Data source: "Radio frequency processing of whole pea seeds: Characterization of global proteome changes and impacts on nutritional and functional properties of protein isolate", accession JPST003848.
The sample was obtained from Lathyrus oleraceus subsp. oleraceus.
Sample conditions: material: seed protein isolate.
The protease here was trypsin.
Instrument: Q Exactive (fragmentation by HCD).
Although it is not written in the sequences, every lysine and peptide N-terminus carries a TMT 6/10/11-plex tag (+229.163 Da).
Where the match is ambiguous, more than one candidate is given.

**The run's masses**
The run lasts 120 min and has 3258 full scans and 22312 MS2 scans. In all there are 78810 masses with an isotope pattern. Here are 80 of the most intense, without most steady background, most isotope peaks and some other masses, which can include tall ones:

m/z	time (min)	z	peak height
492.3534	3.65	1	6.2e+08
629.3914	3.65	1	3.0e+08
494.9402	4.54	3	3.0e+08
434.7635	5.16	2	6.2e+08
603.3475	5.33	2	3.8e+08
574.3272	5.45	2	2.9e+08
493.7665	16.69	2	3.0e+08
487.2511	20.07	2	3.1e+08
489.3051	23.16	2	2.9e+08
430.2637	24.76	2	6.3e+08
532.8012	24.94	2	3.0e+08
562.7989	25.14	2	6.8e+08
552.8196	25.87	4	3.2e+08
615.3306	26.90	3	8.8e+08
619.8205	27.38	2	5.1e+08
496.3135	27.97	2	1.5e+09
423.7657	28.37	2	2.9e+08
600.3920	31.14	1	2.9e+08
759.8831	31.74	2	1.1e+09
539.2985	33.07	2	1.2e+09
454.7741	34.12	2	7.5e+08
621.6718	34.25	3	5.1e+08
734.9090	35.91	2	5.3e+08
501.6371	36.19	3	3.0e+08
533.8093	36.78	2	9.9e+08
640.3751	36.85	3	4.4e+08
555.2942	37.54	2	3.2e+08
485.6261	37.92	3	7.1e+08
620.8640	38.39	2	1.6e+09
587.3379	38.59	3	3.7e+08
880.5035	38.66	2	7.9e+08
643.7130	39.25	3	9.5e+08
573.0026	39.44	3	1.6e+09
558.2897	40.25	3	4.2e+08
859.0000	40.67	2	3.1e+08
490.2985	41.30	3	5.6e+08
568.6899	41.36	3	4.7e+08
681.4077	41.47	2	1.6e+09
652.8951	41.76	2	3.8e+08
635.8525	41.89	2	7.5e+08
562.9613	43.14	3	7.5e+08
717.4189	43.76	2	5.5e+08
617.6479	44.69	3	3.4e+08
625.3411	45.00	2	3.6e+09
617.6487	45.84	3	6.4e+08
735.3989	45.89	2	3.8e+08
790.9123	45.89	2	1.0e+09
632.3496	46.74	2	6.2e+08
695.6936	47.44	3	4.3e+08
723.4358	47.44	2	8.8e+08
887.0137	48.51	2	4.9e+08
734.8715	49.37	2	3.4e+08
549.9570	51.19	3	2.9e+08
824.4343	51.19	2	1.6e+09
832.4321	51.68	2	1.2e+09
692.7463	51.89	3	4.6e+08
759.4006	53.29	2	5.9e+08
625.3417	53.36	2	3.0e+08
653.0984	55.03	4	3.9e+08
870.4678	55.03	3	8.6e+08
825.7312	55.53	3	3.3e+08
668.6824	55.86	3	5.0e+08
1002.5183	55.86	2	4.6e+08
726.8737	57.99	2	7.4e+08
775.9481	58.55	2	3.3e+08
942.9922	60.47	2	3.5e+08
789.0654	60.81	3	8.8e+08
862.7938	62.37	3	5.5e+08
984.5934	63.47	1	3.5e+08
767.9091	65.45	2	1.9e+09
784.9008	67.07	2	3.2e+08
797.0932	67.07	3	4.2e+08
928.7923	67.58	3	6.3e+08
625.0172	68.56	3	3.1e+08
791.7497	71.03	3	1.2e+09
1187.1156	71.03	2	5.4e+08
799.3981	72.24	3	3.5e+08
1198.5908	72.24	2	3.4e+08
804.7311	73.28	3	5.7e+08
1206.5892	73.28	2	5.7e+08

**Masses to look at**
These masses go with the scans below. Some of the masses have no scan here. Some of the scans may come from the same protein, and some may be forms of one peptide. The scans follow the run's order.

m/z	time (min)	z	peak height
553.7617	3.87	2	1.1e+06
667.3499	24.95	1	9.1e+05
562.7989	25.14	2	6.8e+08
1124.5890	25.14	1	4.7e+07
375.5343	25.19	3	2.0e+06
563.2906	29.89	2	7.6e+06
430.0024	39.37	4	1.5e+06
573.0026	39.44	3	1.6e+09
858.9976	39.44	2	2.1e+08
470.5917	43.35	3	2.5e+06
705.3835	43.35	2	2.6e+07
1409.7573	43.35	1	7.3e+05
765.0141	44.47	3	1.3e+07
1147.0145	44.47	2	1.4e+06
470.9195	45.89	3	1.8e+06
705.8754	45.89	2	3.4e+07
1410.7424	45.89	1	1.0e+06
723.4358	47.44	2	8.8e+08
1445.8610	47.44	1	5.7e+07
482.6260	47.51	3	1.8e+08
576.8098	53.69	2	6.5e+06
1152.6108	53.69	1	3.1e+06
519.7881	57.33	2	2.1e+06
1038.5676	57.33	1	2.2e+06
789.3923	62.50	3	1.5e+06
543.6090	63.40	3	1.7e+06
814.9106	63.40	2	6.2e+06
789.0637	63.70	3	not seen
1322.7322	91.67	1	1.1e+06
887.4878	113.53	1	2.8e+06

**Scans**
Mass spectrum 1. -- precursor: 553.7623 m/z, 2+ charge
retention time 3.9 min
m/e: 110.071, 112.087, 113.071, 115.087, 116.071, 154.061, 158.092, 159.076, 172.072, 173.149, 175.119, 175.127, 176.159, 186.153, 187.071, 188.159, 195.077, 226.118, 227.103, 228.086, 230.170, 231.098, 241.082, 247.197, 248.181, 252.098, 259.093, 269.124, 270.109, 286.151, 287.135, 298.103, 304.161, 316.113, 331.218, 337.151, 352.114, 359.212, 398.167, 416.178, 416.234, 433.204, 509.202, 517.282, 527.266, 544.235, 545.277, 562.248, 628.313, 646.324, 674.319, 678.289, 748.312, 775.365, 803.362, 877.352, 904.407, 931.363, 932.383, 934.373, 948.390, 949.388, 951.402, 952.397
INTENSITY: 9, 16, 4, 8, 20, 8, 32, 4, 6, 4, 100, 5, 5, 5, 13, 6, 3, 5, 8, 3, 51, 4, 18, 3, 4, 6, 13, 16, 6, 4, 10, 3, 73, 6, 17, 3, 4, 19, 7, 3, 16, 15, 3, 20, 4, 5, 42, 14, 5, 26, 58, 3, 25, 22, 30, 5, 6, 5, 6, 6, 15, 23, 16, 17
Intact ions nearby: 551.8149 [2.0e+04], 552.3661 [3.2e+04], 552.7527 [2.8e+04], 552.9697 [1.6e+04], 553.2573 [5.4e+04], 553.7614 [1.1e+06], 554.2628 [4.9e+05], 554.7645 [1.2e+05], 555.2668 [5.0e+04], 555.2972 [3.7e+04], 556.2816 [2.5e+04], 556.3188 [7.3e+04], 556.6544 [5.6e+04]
First choice: EGEEEER (prob. 99%)
Source protein: Convicilin (cvc, Q9M3X6) (or a close relative)
Assignments: 112.09 -> imm R-NH3, 158.09 -> y1-NH3, 159.08 -> int GE-CO, 175.12 -> y1, 187.07 -> int GE, 230.17 -> whole tag, 231.10 -> int EE-CO, 241.08 -> int EE-H2O, 259.09 -> int EE, 286.15 -> y2-H2O, 287.14 -> y2-NH3, 298.10 -> int GEE-H2O, 304.16 -> y2, 316.11 -> int GEE, 331.22 -> a1, 359.21 -> b1, 416.18 -> y3-NH3, 416.23 -> b2, 433.20 -> y3, 517.28 -> a3, 527.27 -> b3-H2O, 544.24 -> y4-H2O, 545.28 -> b3, 562.25 -> y4, 646.32 -> a4, 674.32 -> b4, 748.31 -> y6, 775.37 -> a5, 803.36 -> b5

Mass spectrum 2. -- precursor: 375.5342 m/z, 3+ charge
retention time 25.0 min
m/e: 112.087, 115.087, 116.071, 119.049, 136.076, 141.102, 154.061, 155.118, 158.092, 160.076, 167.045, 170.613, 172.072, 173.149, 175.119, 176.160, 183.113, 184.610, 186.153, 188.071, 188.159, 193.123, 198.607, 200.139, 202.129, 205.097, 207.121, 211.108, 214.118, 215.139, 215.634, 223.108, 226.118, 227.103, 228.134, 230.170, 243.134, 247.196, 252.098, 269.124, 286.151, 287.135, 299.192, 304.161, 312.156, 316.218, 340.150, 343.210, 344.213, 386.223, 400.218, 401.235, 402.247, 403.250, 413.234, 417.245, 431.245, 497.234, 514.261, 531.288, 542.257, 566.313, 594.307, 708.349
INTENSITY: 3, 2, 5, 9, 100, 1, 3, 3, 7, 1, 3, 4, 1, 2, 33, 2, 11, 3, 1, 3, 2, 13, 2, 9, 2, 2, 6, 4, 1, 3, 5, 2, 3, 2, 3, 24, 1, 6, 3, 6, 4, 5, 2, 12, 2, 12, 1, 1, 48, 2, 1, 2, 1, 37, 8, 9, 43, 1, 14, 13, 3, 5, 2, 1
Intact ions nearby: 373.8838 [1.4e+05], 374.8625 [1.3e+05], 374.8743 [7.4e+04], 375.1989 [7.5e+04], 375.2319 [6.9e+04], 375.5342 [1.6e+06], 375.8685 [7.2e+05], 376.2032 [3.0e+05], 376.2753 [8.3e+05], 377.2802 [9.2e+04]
First choice: NSYNLER (prob. 99%)
Source protein: Convicilin (cvc, Q9M3X6) (or a close relative)
Assignments: 112.09 -> imm R-NH3, 136.08 -> imm Y, 158.09 -> y1-NH3, 175.12 -> y1, 200.14 -> int NL-CO, 215.14 -> int LE-CO, 228.13 -> int NL, 230.17 -> whole tag, 243.13 -> int LE, 286.15 -> y2-H2O, 287.14 -> y2-NH3, 304.16 -> y2, 316.22 -> a1, 344.21 -> b1, 400.22 -> y3-NH3, 403.25 -> a2, 413.23 -> b2-H2O, 417.25 -> y3, 431.25 -> b2, 514.26 -> y4-NH3, 531.29 -> y4, 566.31 -> a3, 594.31 -> b3, 708.35 -> b4

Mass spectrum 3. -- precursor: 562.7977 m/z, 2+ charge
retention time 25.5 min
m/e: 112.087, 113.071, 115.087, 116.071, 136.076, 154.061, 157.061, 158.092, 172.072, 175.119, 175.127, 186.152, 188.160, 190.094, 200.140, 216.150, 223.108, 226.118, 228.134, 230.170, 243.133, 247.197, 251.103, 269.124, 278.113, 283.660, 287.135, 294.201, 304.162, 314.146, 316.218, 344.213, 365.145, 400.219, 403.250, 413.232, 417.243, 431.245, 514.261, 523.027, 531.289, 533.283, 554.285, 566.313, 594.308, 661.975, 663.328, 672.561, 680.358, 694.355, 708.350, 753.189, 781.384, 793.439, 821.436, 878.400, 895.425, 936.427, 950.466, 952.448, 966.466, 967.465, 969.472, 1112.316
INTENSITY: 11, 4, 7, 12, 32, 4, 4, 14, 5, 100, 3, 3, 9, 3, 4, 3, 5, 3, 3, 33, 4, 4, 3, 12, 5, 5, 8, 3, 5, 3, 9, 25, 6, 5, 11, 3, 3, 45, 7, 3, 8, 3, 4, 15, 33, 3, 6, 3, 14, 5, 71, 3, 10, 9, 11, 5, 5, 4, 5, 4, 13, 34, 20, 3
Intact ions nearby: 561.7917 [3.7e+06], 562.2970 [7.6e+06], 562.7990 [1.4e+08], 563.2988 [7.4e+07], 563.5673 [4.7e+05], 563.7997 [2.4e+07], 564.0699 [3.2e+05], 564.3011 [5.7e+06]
Same neutral mass as scan 2, in a different charge state and at about the same time. Shared peaks include that scan's b1, b2, b3, b4, y1, y2, y3 and y4.
First choice: NSYNLER (prob. 99%)
Source protein: Convicilin (cvc, Q9M3X6) (or a close relative)
Assignments: 112.09 -> imm R-NH3, 136.08 -> imm Y, 158.09 -> y1-NH3, 175.12 -> y1, 200.14 -> int NL-CO, 223.11 -> int SY-CO, 228.13 -> int NL, 230.17 -> whole tag, 243.13 -> int LE, 251.10 -> int SY, 278.11 -> int YN, 287.14 -> y2-NH3, 304.16 -> y2, 316.22 -> a1, 344.21 -> b1, 365.15 -> int SYN, 400.22 -> y3-NH3, 403.25 -> a2, 413.23 -> b2-H2O, 417.24 -> y3, 431.25 -> b2, 514.26 -> y4-NH3, 531.29 -> y4, 554.29 -> precursor-NH3²⁺, 566.31 -> a3, 594.31 -> b3, 680.36 -> a4, 694.36 -> y5, 708.35 -> b4, 781.38 -> y6, 793.44 -> a5, 821.44 -> b5

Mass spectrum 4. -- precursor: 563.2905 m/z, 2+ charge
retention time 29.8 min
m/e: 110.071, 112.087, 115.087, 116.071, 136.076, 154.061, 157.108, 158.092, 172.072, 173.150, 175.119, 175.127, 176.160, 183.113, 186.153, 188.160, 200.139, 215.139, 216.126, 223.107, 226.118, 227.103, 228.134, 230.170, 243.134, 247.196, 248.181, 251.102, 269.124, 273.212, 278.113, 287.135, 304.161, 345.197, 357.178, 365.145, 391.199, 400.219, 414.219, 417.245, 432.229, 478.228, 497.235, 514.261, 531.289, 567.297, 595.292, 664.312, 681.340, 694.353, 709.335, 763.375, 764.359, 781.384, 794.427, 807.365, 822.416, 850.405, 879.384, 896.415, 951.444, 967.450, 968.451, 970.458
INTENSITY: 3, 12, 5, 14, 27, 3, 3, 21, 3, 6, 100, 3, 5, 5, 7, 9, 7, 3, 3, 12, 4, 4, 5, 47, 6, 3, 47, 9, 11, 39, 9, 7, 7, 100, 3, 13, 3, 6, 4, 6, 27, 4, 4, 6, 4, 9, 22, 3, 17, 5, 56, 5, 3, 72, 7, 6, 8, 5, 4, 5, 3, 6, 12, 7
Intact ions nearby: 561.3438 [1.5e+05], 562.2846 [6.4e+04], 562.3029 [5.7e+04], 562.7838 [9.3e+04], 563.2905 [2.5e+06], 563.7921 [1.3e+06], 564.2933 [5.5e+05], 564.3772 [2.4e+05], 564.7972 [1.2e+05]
Compared with scan 3, this peptide measures about 0.99 Da heavier. Recurring here: that scan's y1, y2, y3, y4, y5 and y6. Shifted by that mass: scan 3's b1 to 345.20, b2 to 432.23, b3 to 595.29, b4 to 709.34, b5 to 822.42.
First choice: N[+0.9840]SYNLER (prob. 99%)
Source protein: Convicilin (cvc, Q9M3X6) (or a close relative)
Assignments: 112.09 -> imm R-NH3, 136.08 -> imm Y, 157.11 -> y1-H2O, 158.09 -> y1-NH3, 175.12 -> y1, 200.14 -> int NL-CO, 215.14 -> int LE-CO, 223.11 -> int SY-CO, 228.13 -> int NL, 230.17 -> whole tag, 243.13 -> int LE, 251.10 -> int SY, 278.11 -> int YN, 287.14 -> y2-NH3, 304.16 -> y2, 345.20 -> b1, 357.18 -> int NLE, 365.15 -> int SYN, 391.20 -> y6²⁺, 400.22 -> y3-NH3, 414.22 -> b2-H2O, 417.25 -> y3, 432.23 -> b2, 478.23 -> int SYNL, 514.26 -> y4-NH3, 531.29 -> y4, 567.30 -> a3, 595.29 -> b3, 681.34 -> a4, 694.35 -> y5, 709.34 -> b4, 763.38 -> y6-H2O, 764.36 -> y6-NH3, 781.38 -> y6, 794.43 -> a5, 822.42 -> b5

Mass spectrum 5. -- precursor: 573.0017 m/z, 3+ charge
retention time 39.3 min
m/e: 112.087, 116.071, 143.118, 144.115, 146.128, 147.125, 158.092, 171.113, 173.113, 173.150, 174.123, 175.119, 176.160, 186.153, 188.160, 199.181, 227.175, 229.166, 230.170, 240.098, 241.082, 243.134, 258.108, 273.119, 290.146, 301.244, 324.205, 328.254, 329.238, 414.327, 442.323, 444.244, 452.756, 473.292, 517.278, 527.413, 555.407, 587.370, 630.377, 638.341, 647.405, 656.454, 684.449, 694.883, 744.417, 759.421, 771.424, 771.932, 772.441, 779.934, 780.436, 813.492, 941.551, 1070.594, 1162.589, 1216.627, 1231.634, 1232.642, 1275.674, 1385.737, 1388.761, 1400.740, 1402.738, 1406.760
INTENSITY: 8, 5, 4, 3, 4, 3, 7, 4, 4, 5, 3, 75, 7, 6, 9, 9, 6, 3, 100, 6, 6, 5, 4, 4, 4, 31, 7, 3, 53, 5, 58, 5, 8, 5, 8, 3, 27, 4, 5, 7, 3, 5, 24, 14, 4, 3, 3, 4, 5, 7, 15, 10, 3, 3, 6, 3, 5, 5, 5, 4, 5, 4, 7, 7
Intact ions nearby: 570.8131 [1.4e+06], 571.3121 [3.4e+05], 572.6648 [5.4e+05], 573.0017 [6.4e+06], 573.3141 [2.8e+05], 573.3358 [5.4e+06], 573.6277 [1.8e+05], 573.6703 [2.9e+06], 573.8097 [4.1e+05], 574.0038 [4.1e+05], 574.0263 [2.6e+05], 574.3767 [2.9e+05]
First choice: VLLEEQEKDR (prob. 99%)
Source protein: Convicilin (cvc, Q9M3X6)
Assignments: 112.09 -> imm R-NH3, 158.09 -> y1-NH3, 175.12 -> y1, 199.18 -> int LL-CO, 227.18 -> int LL, 230.17 -> whole tag, 240.10 -> int EQ-H2O, 243.13 -> int LE, 258.11 -> int EQ, 273.12 -> y2-NH3, 290.15 -> y2, 301.24 -> a1, 324.21 -> y3²⁺, 329.24 -> b1, 414.33 -> a2, 442.32 -> b2, 444.24 -> y5-NH3²⁺, 452.76 -> y5²⁺, 473.29 -> int KD, 517.28 -> y6²⁺, 527.41 -> a3, 555.41 -> b3, 630.38 -> y3-NH3, 638.34 -> y8²⁺, 647.41 -> y3, 656.45 -> a4, 684.45 -> b4, 694.88 -> y9²⁺, 759.42 -> y4-NH3, 813.49 -> b5, 941.55 -> b6, 1070.59 -> b7, 1162.59 -> y7, 1275.67 -> y8, 1388.76 -> y9

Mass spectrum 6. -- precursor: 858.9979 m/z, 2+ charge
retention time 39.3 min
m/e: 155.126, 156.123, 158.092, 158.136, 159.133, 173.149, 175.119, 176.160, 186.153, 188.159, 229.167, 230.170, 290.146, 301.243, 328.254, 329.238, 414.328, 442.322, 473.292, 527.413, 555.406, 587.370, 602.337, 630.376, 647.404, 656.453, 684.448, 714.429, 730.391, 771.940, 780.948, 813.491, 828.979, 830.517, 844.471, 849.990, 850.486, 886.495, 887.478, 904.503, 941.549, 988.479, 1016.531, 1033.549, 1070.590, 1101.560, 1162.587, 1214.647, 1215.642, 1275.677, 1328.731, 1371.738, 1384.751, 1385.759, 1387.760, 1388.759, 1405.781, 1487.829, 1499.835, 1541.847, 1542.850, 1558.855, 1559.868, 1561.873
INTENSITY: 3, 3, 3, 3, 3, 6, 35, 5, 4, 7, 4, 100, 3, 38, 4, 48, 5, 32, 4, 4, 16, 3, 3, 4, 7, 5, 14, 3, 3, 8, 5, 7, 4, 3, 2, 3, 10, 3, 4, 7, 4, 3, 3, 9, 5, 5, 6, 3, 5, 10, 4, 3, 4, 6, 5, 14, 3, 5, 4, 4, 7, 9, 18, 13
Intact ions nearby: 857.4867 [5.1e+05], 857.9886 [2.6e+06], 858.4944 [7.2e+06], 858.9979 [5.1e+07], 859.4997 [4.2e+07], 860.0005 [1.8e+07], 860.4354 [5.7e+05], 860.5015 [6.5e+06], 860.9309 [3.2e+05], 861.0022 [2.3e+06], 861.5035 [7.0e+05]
Same neutral mass as scan 5, in a different charge state and at about the same time. Shared peaks include scan 5's b6, b7, y1, y2, y3, y7, y8 and y9.
First choice: VLLEEQEKDR (prob. 99%)
Source protein: Convicilin (cvc, Q9M3X6)
Assignments: 158.09 -> y1-NH3, 175.12 -> y1, 230.17 -> whole tag, 290.15 -> y2, 301.24 -> a1, 329.24 -> b1, 414.33 -> a2, 442.32 -> b2, 473.29 -> int KD, 527.41 -> a3, 555.41 -> b3, 602.34 -> int EKD, 630.38 -> y3-NH3, 647.40 -> y3, 656.45 -> a4, 684.45 -> b4, 714.43 -> b8²⁺, 730.39 -> int QEKD, 771.94 -> b9²⁺, 813.49 -> b5, 849.99 -> precursor-H2O²⁺, 850.49 -> precursor-NH3²⁺, 886.50 -> y5-H2O, 887.48 -> y5-NH3, 904.50 -> y5, 941.55 -> b6, 1033.55 -> y6, 1070.59 -> b7, 1162.59 -> y7, 1275.68 -> y8, 1371.74 -> y9-NH3, 1388.76 -> y9

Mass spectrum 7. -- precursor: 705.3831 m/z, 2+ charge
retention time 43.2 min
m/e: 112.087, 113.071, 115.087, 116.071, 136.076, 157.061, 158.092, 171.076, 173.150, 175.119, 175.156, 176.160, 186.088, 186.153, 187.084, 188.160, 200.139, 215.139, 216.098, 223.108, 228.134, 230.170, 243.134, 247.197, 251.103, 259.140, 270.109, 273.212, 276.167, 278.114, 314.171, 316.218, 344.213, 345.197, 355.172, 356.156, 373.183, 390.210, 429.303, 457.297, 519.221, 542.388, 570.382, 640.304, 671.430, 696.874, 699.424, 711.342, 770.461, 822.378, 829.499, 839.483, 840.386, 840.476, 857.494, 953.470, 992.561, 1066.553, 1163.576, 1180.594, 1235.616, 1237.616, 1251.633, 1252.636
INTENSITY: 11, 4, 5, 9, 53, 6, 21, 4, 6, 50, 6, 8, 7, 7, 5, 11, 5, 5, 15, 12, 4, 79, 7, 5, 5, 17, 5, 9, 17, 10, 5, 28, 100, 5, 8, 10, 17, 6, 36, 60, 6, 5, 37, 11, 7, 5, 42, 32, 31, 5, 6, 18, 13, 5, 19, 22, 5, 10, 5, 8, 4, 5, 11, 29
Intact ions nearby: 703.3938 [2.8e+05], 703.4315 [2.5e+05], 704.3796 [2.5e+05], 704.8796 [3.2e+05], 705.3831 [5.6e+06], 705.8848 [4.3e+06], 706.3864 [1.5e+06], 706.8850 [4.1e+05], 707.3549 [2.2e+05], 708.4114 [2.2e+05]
First choice: NILEASYNTR (prob. 99%)
Source protein: Convicilin (cvc, Q9M3X6)
Assignments: 112.09 -> imm R-NH3, 136.08 -> imm Y, 158.09 -> y1-NH3, 175.12 -> y1, 215.14 -> int LE-CO, 216.10 -> int NT, 223.11 -> int SY-CO, 230.17 -> whole tag, 243.13 -> int LE, 251.10 -> int SY, 259.14 -> y2-NH3, 276.17 -> y2, 278.11 -> int YN, 314.17 -> int LEA, 316.22 -> a1, 344.21 -> b1, 373.18 -> y3-NH3, 390.21 -> y3, 429.30 -> a2, 457.30 -> b2, 542.39 -> a3, 570.38 -> b3, 640.30 -> y5, 671.43 -> a4, 696.87 -> precursor-NH3²⁺, 699.42 -> b4, 711.34 -> y6, 770.46 -> b5, 822.38 -> y7-H2O, 829.50 -> a6, 839.48 -> b6-H2O, 840.39 -> y7, 857.49 -> b6, 953.47 -> y8, 1066.55 -> y9

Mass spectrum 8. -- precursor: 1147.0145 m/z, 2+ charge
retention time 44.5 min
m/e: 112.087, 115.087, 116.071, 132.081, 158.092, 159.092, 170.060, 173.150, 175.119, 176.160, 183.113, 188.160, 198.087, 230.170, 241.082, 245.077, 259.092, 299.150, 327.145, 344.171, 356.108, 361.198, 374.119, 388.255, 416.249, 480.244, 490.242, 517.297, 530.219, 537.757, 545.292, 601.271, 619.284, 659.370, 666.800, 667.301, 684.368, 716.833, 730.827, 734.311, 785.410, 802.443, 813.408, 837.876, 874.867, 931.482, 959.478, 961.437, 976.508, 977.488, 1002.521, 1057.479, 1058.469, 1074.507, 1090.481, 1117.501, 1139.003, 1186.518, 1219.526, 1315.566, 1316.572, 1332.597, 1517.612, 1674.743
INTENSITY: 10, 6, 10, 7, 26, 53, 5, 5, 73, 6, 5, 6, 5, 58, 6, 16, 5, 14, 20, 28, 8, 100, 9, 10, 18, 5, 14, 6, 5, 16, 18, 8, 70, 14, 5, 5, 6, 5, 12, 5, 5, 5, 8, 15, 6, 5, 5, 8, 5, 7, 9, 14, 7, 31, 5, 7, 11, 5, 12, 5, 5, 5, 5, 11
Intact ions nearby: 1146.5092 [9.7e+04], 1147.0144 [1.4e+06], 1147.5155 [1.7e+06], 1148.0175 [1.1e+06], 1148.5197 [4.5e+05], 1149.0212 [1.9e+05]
First choice: WEREEDEEQVDEEWR (prob. 99%)
Source protein: Convicilin (cvc, Q9M3X6)
Assignments: 112.09 -> imm R-NH3, 158.09 -> y1-NH3, 159.09 -> imm W, 175.12 -> y1, 230.17 -> whole tag, 241.08 -> int EE-H2O, 245.08 -> int ED, 259.09 -> int EE, 344.17 -> y2-NH3, 356.11 -> int EED-H2O, 361.20 -> y2, 374.12 -> int EED, 388.26 -> a1, 416.25 -> b1, 490.24 -> y3, 517.30 -> a2, 530.22 -> int REED, 545.29 -> b2, 601.27 -> y4-H2O, 619.28 -> y4, 666.80 -> b8²⁺, 667.30 -> b8²⁺ iso1, 684.37 -> b3-NH3, 730.83 -> b9²⁺, 734.31 -> y5, 813.41 -> b4-NH3, 837.88 -> b11²⁺, 874.87 -> y13²⁺, 931.48 -> a5, 959.48 -> b5, 961.44 -> y7, 1057.48 -> b6-NH3, 1074.51 -> b6, 1090.48 -> y8, 1186.52 -> b7-NH3, 1219.53 -> y9, 1315.57 -> b8-NH3, 1316.57 -> b8-NH3 iso1, 1332.60 -> b8, 1674.74 -> b11

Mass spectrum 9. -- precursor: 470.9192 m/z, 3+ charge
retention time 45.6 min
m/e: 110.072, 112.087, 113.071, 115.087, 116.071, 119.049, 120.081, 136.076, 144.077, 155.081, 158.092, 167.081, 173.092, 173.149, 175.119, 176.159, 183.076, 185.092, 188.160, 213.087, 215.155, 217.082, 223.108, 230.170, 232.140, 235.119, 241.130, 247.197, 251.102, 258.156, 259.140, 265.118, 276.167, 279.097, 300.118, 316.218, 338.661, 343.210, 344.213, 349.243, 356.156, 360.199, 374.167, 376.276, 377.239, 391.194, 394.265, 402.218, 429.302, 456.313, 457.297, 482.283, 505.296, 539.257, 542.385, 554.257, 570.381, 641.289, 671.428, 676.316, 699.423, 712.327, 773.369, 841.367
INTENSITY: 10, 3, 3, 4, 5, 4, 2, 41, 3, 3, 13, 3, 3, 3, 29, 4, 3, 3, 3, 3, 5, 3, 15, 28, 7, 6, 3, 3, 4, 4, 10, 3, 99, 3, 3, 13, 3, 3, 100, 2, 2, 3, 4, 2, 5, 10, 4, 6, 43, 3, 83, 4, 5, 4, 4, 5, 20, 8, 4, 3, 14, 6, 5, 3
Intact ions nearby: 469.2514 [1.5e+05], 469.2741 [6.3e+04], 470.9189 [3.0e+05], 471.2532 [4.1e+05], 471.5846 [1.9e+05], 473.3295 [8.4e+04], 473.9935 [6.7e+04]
Relative to scan 7, the neutral mass is about 0.98 Da heavier. Recurring here: scan 7's b1, b2, b3, b4, y1 and y2. Moved by the same mass: scan 7's y3 to 391.19, y5 to 641.29, y6 to 712.33, y7 to 841.37.
First choice: NILEASYN[+0.9840]TR (prob. 99%)
Source protein: Convicilin (cvc, Q9M3X6)
Assignments: 112.09 -> imm R-NH3, 136.08 -> imm Y, 158.09 -> y1-NH3, 175.12 -> y1, 217.08 -> int N[+0.9840]T, 223.11 -> int SY-CO, 230.17 -> whole tag, 251.10 -> int SY, 258.16 -> y2-H2O, 259.14 -> y2-NH3, 276.17 -> y2, 279.10 -> int YN[+0.9840], 316.22 -> a1, 344.21 -> b1, 374.17 -> y3-NH3, 391.19 -> y3, 429.30 -> a2, 457.30 -> b2, 542.39 -> a3, 554.26 -> y4, 570.38 -> b3, 641.29 -> y5, 671.43 -> a4, 699.42 -> b4, 712.33 -> y6, 841.37 -> y7

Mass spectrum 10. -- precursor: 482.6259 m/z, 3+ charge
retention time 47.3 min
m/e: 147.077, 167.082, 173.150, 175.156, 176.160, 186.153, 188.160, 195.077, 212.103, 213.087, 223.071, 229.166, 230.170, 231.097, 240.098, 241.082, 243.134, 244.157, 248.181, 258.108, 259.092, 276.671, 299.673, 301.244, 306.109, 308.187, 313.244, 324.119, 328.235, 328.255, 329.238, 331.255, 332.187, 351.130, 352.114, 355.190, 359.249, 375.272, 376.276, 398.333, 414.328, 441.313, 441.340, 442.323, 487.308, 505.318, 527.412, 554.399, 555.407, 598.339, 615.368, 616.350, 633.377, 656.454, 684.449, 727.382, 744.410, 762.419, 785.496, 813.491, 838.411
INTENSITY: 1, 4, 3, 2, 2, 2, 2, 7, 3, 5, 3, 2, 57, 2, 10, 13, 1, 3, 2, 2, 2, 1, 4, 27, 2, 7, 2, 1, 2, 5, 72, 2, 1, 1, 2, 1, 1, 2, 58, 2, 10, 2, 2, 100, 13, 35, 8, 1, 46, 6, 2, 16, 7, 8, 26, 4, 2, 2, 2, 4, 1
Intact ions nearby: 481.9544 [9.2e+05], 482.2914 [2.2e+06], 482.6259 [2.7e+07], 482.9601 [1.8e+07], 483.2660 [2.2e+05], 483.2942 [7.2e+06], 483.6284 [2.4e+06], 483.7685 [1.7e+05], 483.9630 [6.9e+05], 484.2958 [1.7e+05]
Against scan 6, this peptide measures about 271.13 Da lighter. Recurring here: scan 6's b1, b2, b3, b4 and b5. Moved by the same mass: scan 6's y3 to 376.28 (y1 here), y5 to 633.38 (y3 here), y6 to 762.42 (y4 here).
First choice: VLLEEQEK (prob. 99%)
Source protein: Convicilin (cvc, Q9M3X6) (or a close relative)
Assignments: 230.17 -> whole tag, 231.10 -> int EE-CO, 240.10 -> int EQ-H2O, 241.08 -> int EE-H2O, 243.13 -> int LE, 244.16 -> y2-H2O²⁺, 258.11 -> int EQ, 259.09 -> int EE, 301.24 -> a1, 308.19 -> y3-H2O²⁺, 329.24 -> b1, 359.25 -> y1-NH3, 376.28 -> y1, 414.33 -> a2, 442.32 -> b2, 487.31 -> y2-H2O, 505.32 -> y2, 527.41 -> a3, 555.41 -> b3, 615.37 -> y3-H2O, 616.35 -> y3-NH3, 633.38 -> y3, 656.45 -> a4, 684.45 -> b4, 744.41 -> y4-H2O, 762.42 -> y4, 785.50 -> a5, 813.49 -> b5

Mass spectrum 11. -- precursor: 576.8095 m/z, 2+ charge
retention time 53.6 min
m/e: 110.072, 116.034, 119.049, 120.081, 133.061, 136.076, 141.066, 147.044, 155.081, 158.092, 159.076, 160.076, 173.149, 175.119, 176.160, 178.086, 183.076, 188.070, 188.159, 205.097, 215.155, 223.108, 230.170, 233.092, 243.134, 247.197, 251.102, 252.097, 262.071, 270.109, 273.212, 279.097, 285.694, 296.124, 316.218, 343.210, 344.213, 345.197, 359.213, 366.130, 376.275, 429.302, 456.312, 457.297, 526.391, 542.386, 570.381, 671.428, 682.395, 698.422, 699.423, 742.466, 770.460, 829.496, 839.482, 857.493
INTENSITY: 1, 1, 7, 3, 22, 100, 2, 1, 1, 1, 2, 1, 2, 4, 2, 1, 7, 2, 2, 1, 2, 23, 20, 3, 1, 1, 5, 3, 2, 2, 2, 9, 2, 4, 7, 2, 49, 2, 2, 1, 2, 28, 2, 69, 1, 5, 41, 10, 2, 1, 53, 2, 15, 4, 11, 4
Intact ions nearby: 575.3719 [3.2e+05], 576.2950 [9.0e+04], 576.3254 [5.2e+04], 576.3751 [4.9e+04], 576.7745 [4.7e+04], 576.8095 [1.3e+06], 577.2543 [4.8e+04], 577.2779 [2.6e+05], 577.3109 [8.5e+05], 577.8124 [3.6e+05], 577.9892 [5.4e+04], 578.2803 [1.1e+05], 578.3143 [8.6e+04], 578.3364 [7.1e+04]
Relative to scan 7, the neutral mass is about 257.15 Da lighter. Recurring here: scan 7's b1, b2, b3, b4, b5 and b6. Shifted by that mass: that scan's y3 to 133.06 (y1 here).
First choice: NILEASYN (prob. 99%)
Source protein: Convicilin (cvc, Q9M3X6)
Assignments: 116.03 -> y1-NH3, 133.06 -> y1, 136.08 -> imm Y, 141.07 -> int AS-H2O, 159.08 -> int AS, 223.11 -> int SY-CO, 230.17 -> whole tag, 233.09 -> int SY-H2O, 243.13 -> int LE, 251.10 -> int SY, 279.10 -> y2-NH3, 296.12 -> y2, 316.22 -> a1, 344.21 -> b1, 366.13 -> y3-NH3, 429.30 -> a2, 457.30 -> b2, 542.39 -> a3, 570.38 -> b3, 671.43 -> a4, 682.40 -> b4-NH3, 699.42 -> b4, 742.47 -> a5, 770.46 -> b5, 829.50 -> a6, 839.48 -> b6-H2O, 857.49 -> b6

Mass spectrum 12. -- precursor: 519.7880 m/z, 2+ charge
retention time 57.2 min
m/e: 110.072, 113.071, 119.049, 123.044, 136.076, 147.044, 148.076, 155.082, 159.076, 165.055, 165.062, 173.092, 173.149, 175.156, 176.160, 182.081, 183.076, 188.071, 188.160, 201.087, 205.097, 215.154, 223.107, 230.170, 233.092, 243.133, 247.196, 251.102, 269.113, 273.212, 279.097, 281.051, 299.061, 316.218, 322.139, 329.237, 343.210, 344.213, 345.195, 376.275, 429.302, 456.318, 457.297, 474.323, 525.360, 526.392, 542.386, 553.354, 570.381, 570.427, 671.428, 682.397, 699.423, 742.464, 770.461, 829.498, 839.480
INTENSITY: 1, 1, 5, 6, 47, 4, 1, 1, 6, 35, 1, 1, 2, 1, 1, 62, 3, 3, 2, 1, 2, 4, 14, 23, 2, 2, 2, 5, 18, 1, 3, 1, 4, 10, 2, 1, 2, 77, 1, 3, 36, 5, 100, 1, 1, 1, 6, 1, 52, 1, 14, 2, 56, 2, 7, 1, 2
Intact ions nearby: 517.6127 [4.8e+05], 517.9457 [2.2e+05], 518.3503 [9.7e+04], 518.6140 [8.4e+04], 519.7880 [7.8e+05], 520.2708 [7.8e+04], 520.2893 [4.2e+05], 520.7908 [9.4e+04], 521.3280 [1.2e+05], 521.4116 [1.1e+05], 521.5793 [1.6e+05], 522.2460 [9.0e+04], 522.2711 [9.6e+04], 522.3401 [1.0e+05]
Relative to scan 11, this peptide measures about 114.04 Da lighter. Recurring here: scan 11's b1, b2, b3, b4 and b5. Moved by the same mass: that scan's y2 to 182.08 (y1 here).
First choice: NILEASY (prob. 99%)
Source protein: Convicilin (cvc, Q9M3X6)
Assignments: 136.08 -> imm Y, 159.08 -> int AS, 173.09 -> int EA-CO, 182.08 -> y1, 183.08 -> int EA-H2O, 201.09 -> int EA, 230.17 -> whole tag, 243.13 -> int LE, 251.10 -> y2-H2O, 269.11 -> y2, 316.22 -> a1, 322.14 -> y3-H2O, 344.21 -> b1, 429.30 -> a2, 457.30 -> b2, 542.39 -> a3, 553.35 -> b3-NH3, 570.38 -> b3, 671.43 -> a4, 682.40 -> b4-NH3, 699.42 -> b4, 742.46 -> a5, 770.46 -> b5, 839.48 -> b6-H2O

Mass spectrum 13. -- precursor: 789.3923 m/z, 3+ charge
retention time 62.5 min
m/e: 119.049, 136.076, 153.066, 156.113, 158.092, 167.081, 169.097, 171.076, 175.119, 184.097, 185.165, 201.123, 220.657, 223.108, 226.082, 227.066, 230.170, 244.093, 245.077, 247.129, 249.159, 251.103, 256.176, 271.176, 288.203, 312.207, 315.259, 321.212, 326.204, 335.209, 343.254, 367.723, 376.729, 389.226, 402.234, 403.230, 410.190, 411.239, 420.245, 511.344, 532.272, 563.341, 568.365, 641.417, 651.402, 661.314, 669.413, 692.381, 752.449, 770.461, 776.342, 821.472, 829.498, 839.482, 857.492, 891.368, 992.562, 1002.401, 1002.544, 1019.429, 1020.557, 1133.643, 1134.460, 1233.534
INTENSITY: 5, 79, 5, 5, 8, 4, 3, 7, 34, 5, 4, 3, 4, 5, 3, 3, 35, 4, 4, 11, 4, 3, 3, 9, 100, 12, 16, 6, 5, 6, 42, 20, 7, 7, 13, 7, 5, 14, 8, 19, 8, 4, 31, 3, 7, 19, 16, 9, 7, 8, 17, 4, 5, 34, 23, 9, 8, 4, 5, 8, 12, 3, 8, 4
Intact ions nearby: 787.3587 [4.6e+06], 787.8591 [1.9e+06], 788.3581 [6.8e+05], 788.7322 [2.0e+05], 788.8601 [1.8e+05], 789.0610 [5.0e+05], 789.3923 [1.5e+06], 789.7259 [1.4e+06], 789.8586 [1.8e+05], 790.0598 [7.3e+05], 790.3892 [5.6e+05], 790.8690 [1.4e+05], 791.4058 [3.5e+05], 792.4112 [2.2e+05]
First choice: IPAGTTSYLVN[+0.9840]QDDEEDLR (prob. 50%); LPAGTTSYLVN[+0.9840]QDDEEDLR (prob. 50%)
The I/L forms fit the peaks equally well.
Source protein: Convicilin (cvc, Q9M3X6) (or a close relative)
Assignments for the first candidate: 136.08 -> imm Y, 158.09 -> y1-NH3, 169.10 -> int PA, 175.12 -> y1, 223.11 -> int SY-CO, 227.07 -> int DE-H2O, 230.17 -> whole tag, 244.09 -> int N[+0.9840]Q, 245.08 -> int DE, 251.10 -> int SY, 271.18 -> y2-NH3, 288.20 -> y2, 315.26 -> a1, 343.25 -> b1, 403.23 -> y3, 511.34 -> b3, 532.27 -> y4, 568.37 -> b4, 641.42 -> a5, 651.40 -> b5-H2O, 661.31 -> y5, 669.41 -> b5, 752.45 -> b6-H2O, 770.46 -> b6, 776.34 -> y6, 829.50 -> a7, 839.48 -> b7-H2O, 857.49 -> b7, 891.37 -> y7, 992.56 -> a8, 1002.40 -> y8-NH3, 1002.54 -> b8-H2O, 1019.43 -> y8, 1020.56 -> b8, 1133.64 -> b9, 1134.46 -> y9

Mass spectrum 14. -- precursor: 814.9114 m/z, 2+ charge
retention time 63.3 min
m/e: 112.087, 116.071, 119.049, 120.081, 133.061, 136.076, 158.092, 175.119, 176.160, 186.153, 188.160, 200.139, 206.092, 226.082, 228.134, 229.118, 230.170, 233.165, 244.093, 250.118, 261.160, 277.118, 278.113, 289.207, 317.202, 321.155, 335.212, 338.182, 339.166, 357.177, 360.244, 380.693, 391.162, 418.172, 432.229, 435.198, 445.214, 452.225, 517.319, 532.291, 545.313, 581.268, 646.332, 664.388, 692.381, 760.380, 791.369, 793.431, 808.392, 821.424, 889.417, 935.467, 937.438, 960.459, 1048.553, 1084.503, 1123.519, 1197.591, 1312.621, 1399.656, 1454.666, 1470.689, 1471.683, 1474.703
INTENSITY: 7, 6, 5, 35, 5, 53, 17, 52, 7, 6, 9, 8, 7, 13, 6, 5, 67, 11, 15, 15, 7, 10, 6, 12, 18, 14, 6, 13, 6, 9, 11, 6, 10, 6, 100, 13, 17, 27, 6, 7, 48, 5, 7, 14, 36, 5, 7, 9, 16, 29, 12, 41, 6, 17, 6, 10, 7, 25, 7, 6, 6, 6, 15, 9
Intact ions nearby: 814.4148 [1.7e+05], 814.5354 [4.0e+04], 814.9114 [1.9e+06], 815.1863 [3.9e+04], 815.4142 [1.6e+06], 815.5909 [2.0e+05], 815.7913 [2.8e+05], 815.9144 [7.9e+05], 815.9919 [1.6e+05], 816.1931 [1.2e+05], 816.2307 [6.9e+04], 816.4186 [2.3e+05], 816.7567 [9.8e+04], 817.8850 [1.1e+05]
First choice: SDLFENLQ[+0.9840]NYR (prob. 99%)
Source protein: Convicilin (cvc, Q9M3X6) (or a close relative)
Assignments: 112.09 -> imm R-NH3, 120.08 -> imm F, 136.08 -> imm Y, 158.09 -> y1-NH3, 175.12 -> y1, 200.14 -> int NL-CO, 226.08 -> int EN-H2O, 228.13 -> int NL, 229.12 -> int DL, 230.17 -> whole tag, 233.17 -> int LF-CO, 244.09 -> int EN, 250.12 -> int NY-CO, 261.16 -> int LF, 277.12 -> int FE, 278.11 -> int NY, 289.21 -> a1, 317.20 -> b1, 321.16 -> y2-NH3, 338.18 -> y2, 339.17 -> y5-NH3²⁺, 357.18 -> int ENL, 391.16 -> int FEN, 432.23 -> b2, 435.20 -> y3-NH3, 452.23 -> y3, 517.32 -> a3, 545.31 -> b3, 581.27 -> y4, 664.39 -> a4, 692.38 -> b4, 791.37 -> y6-NH3, 793.43 -> a5, 808.39 -> y6, 821.42 -> b5, 935.47 -> b6, 937.44 -> y7, 1048.55 -> b7, 1084.50 -> y8, 1197.59 -> y9, 1312.62 -> y10

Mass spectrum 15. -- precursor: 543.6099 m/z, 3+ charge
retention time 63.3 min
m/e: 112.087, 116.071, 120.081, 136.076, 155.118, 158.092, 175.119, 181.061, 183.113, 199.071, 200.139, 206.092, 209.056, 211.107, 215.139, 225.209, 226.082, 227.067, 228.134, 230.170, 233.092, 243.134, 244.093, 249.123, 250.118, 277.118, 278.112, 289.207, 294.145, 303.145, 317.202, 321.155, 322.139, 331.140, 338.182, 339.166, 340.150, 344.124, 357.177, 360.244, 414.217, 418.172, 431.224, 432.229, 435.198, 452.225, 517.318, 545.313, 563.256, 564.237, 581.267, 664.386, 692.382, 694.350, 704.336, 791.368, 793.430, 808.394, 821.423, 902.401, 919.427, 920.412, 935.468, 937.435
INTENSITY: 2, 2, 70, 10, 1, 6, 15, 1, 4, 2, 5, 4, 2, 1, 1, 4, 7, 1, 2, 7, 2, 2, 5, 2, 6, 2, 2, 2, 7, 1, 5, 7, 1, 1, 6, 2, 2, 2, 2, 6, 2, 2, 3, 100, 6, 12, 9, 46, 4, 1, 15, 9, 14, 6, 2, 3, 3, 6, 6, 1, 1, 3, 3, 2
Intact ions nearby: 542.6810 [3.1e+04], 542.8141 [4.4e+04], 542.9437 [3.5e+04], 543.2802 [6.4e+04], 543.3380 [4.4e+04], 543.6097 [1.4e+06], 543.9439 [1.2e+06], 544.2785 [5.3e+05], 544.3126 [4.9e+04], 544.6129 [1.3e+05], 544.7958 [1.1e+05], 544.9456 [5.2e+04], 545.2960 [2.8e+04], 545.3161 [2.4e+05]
The same neutral mass as scan 14, in a different charge state and at about the same time. Shared peaks include that scan's b5, b6, y1, y2, y3, y4, y6 and y7.
First choice: SDLFENLQ[+0.9840]NYR (prob. 99%)
Source protein: Convicilin (cvc, Q9M3X6) (or a close relative)
Assignments: 112.09 -> imm R-NH3, 120.08 -> imm F, 136.08 -> imm Y, 158.09 -> y1-NH3, 175.12 -> y1, 200.14 -> int NL-CO, 215.14 -> int LQ[+0.9840]-CO, 226.08 -> int EN-H2O, 228.13 -> int NL, 230.17 -> whole tag, 243.13 -> int LQ[+0.9840], 244.09 -> int EN, 249.12 -> int FE-CO, 250.12 -> int NY-CO, 277.12 -> int FE, 278.11 -> int NY, 289.21 -> a1, 317.20 -> b1, 321.16 -> y2-NH3, 338.18 -> y2, 339.17 -> y5-NH3²⁺, 357.18 -> int ENL, 414.22 -> b2-H2O, 432.23 -> b2, 435.20 -> y3-NH3, 452.23 -> y3, 517.32 -> a3, 545.31 -> b3, 563.26 -> y4-H2O, 564.24 -> y4-NH3, 581.27 -> y4, 664.39 -> a4, 692.38 -> b4, 694.35 -> y5, 791.37 -> y6-NH3, 793.43 -> a5, 808.39 -> y6, 821.42 -> b5, 919.43 -> y7-H2O, 920.41 -> y7-NH3, 935.47 -> b6, 937.44 -> y7

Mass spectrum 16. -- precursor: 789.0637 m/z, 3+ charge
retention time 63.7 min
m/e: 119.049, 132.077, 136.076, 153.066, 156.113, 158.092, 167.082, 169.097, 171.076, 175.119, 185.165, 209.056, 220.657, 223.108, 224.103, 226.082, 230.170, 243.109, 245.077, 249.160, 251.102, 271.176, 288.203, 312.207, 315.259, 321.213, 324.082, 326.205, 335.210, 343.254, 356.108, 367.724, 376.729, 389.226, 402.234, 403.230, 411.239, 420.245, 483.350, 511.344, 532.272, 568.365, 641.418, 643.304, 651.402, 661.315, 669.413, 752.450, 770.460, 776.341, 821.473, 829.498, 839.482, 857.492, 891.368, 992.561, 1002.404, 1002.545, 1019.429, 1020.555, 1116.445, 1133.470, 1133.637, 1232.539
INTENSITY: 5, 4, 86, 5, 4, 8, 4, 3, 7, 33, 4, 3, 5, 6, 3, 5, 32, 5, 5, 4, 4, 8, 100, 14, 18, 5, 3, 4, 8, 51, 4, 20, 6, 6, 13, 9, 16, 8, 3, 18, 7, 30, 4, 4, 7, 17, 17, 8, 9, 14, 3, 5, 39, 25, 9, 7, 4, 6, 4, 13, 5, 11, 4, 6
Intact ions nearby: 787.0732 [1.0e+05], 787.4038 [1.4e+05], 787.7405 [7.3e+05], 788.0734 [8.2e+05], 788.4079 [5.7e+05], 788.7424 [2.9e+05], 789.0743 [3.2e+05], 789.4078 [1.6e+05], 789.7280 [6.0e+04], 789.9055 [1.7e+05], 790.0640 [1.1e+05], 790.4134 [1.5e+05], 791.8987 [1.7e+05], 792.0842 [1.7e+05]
First choice: IPAGTTSYLVNQDDEEDLR (prob. 50%); LPAGTTSYLVNQDDEEDLR (prob. 50%)
The I/L forms fit the peaks equally well.
Source protein: Convicilin (cvc, Q9M3X6) (or a close relative)
Assignments for the first candidate: 136.08 -> imm Y, 158.09 -> y1-NH3, 169.10 -> int PA, 175.12 -> y1, 223.11 -> int SY-CO, 230.17 -> whole tag, 243.11 -> int NQ, 245.08 -> int DE, 251.10 -> int SY, 271.18 -> y2-NH3, 288.20 -> y2, 315.26 -> a1, 343.25 -> b1, 403.23 -> y3, 483.35 -> a3, 511.34 -> b3, 532.27 -> y4, 568.37 -> b4, 641.42 -> a5, 643.30 -> y5-H2O, 651.40 -> b5-H2O, 661.32 -> y5, 669.41 -> b5, 752.45 -> b6-H2O, 770.46 -> b6, 776.34 -> y6, 829.50 -> a7, 839.48 -> b7-H2O, 857.49 -> b7, 891.37 -> y7, 992.56 -> a8, 1002.40 -> y8-NH3, 1002.55 -> b8-H2O, 1019.43 -> y8, 1020.56 -> b8, 1116.45 -> y9-NH3, 1133.47 -> y9, 1133.64 -> b9, 1232.54 -> y10

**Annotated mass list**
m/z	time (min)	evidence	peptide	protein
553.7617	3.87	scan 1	EGEEEER	cvc (or a close relative)
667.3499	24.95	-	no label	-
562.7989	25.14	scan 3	NSYNLER	cvc (or a close relative)
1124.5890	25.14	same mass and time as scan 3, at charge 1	NSYNLER	cvc (or a close relative)
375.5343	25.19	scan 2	NSYNLER	cvc (or a close relative)
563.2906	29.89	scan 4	N[+0.9840]SYNLER	cvc (or a close relative)
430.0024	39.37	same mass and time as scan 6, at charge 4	VLLEEQEKDR	cvc
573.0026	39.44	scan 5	VLLEEQEKDR	cvc
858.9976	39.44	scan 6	VLLEEQEKDR	cvc
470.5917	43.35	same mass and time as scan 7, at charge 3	NILEASYNTR	cvc
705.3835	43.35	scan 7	NILEASYNTR	cvc
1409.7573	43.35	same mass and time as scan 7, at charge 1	NILEASYNTR	cvc
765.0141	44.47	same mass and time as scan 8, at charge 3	WEREEDEEQVDEEWR	cvc
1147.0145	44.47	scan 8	WEREEDEEQVDEEWR	cvc
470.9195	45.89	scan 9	NILEASYN[+0.9840]TR	cvc
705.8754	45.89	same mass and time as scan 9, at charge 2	NILEASYN[+0.9840]TR	cvc
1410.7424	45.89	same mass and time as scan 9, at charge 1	NILEASYN[+0.9840]TR	cvc
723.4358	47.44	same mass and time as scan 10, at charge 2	VLLEEQEK	cvc (or a close relative)
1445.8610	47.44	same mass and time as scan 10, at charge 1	VLLEEQEK	cvc (or a close relative)
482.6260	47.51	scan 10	VLLEEQEK	cvc (or a close relative)
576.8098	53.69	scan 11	NILEASYN	cvc
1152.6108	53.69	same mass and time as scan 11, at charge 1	NILEASYN	cvc
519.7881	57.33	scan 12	NILEASY	cvc
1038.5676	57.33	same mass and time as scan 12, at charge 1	NILEASY	cvc
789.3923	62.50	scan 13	IPAGTTSYLVN[+0.9840]QDDEEDLR (I or L uncertain)	cvc (or a close relative)
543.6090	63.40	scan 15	SDLFENLQ[+0.9840]NYR	cvc (or a close relative)
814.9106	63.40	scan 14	SDLFENLQ[+0.9840]NYR	cvc (or a close relative)
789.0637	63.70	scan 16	IPAGTTSYLVNQDDEEDLR (I or L uncertain)	cvc (or a close relative)
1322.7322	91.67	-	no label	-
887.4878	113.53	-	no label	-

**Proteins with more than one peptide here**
- Scans 1, 2, 3, 4, 5, 6, 7, 8, 9, 10, 11, 12, 13, 14, 15 and 16: 10 peptides of Convicilin (cvc, Q9M3X6). These scans cover residues 142-156, 186-192, 231-241, 282-288, 294-312, 345-354 and 361-370 of its 613 residues. 5 of the peptides could also come from a close relative.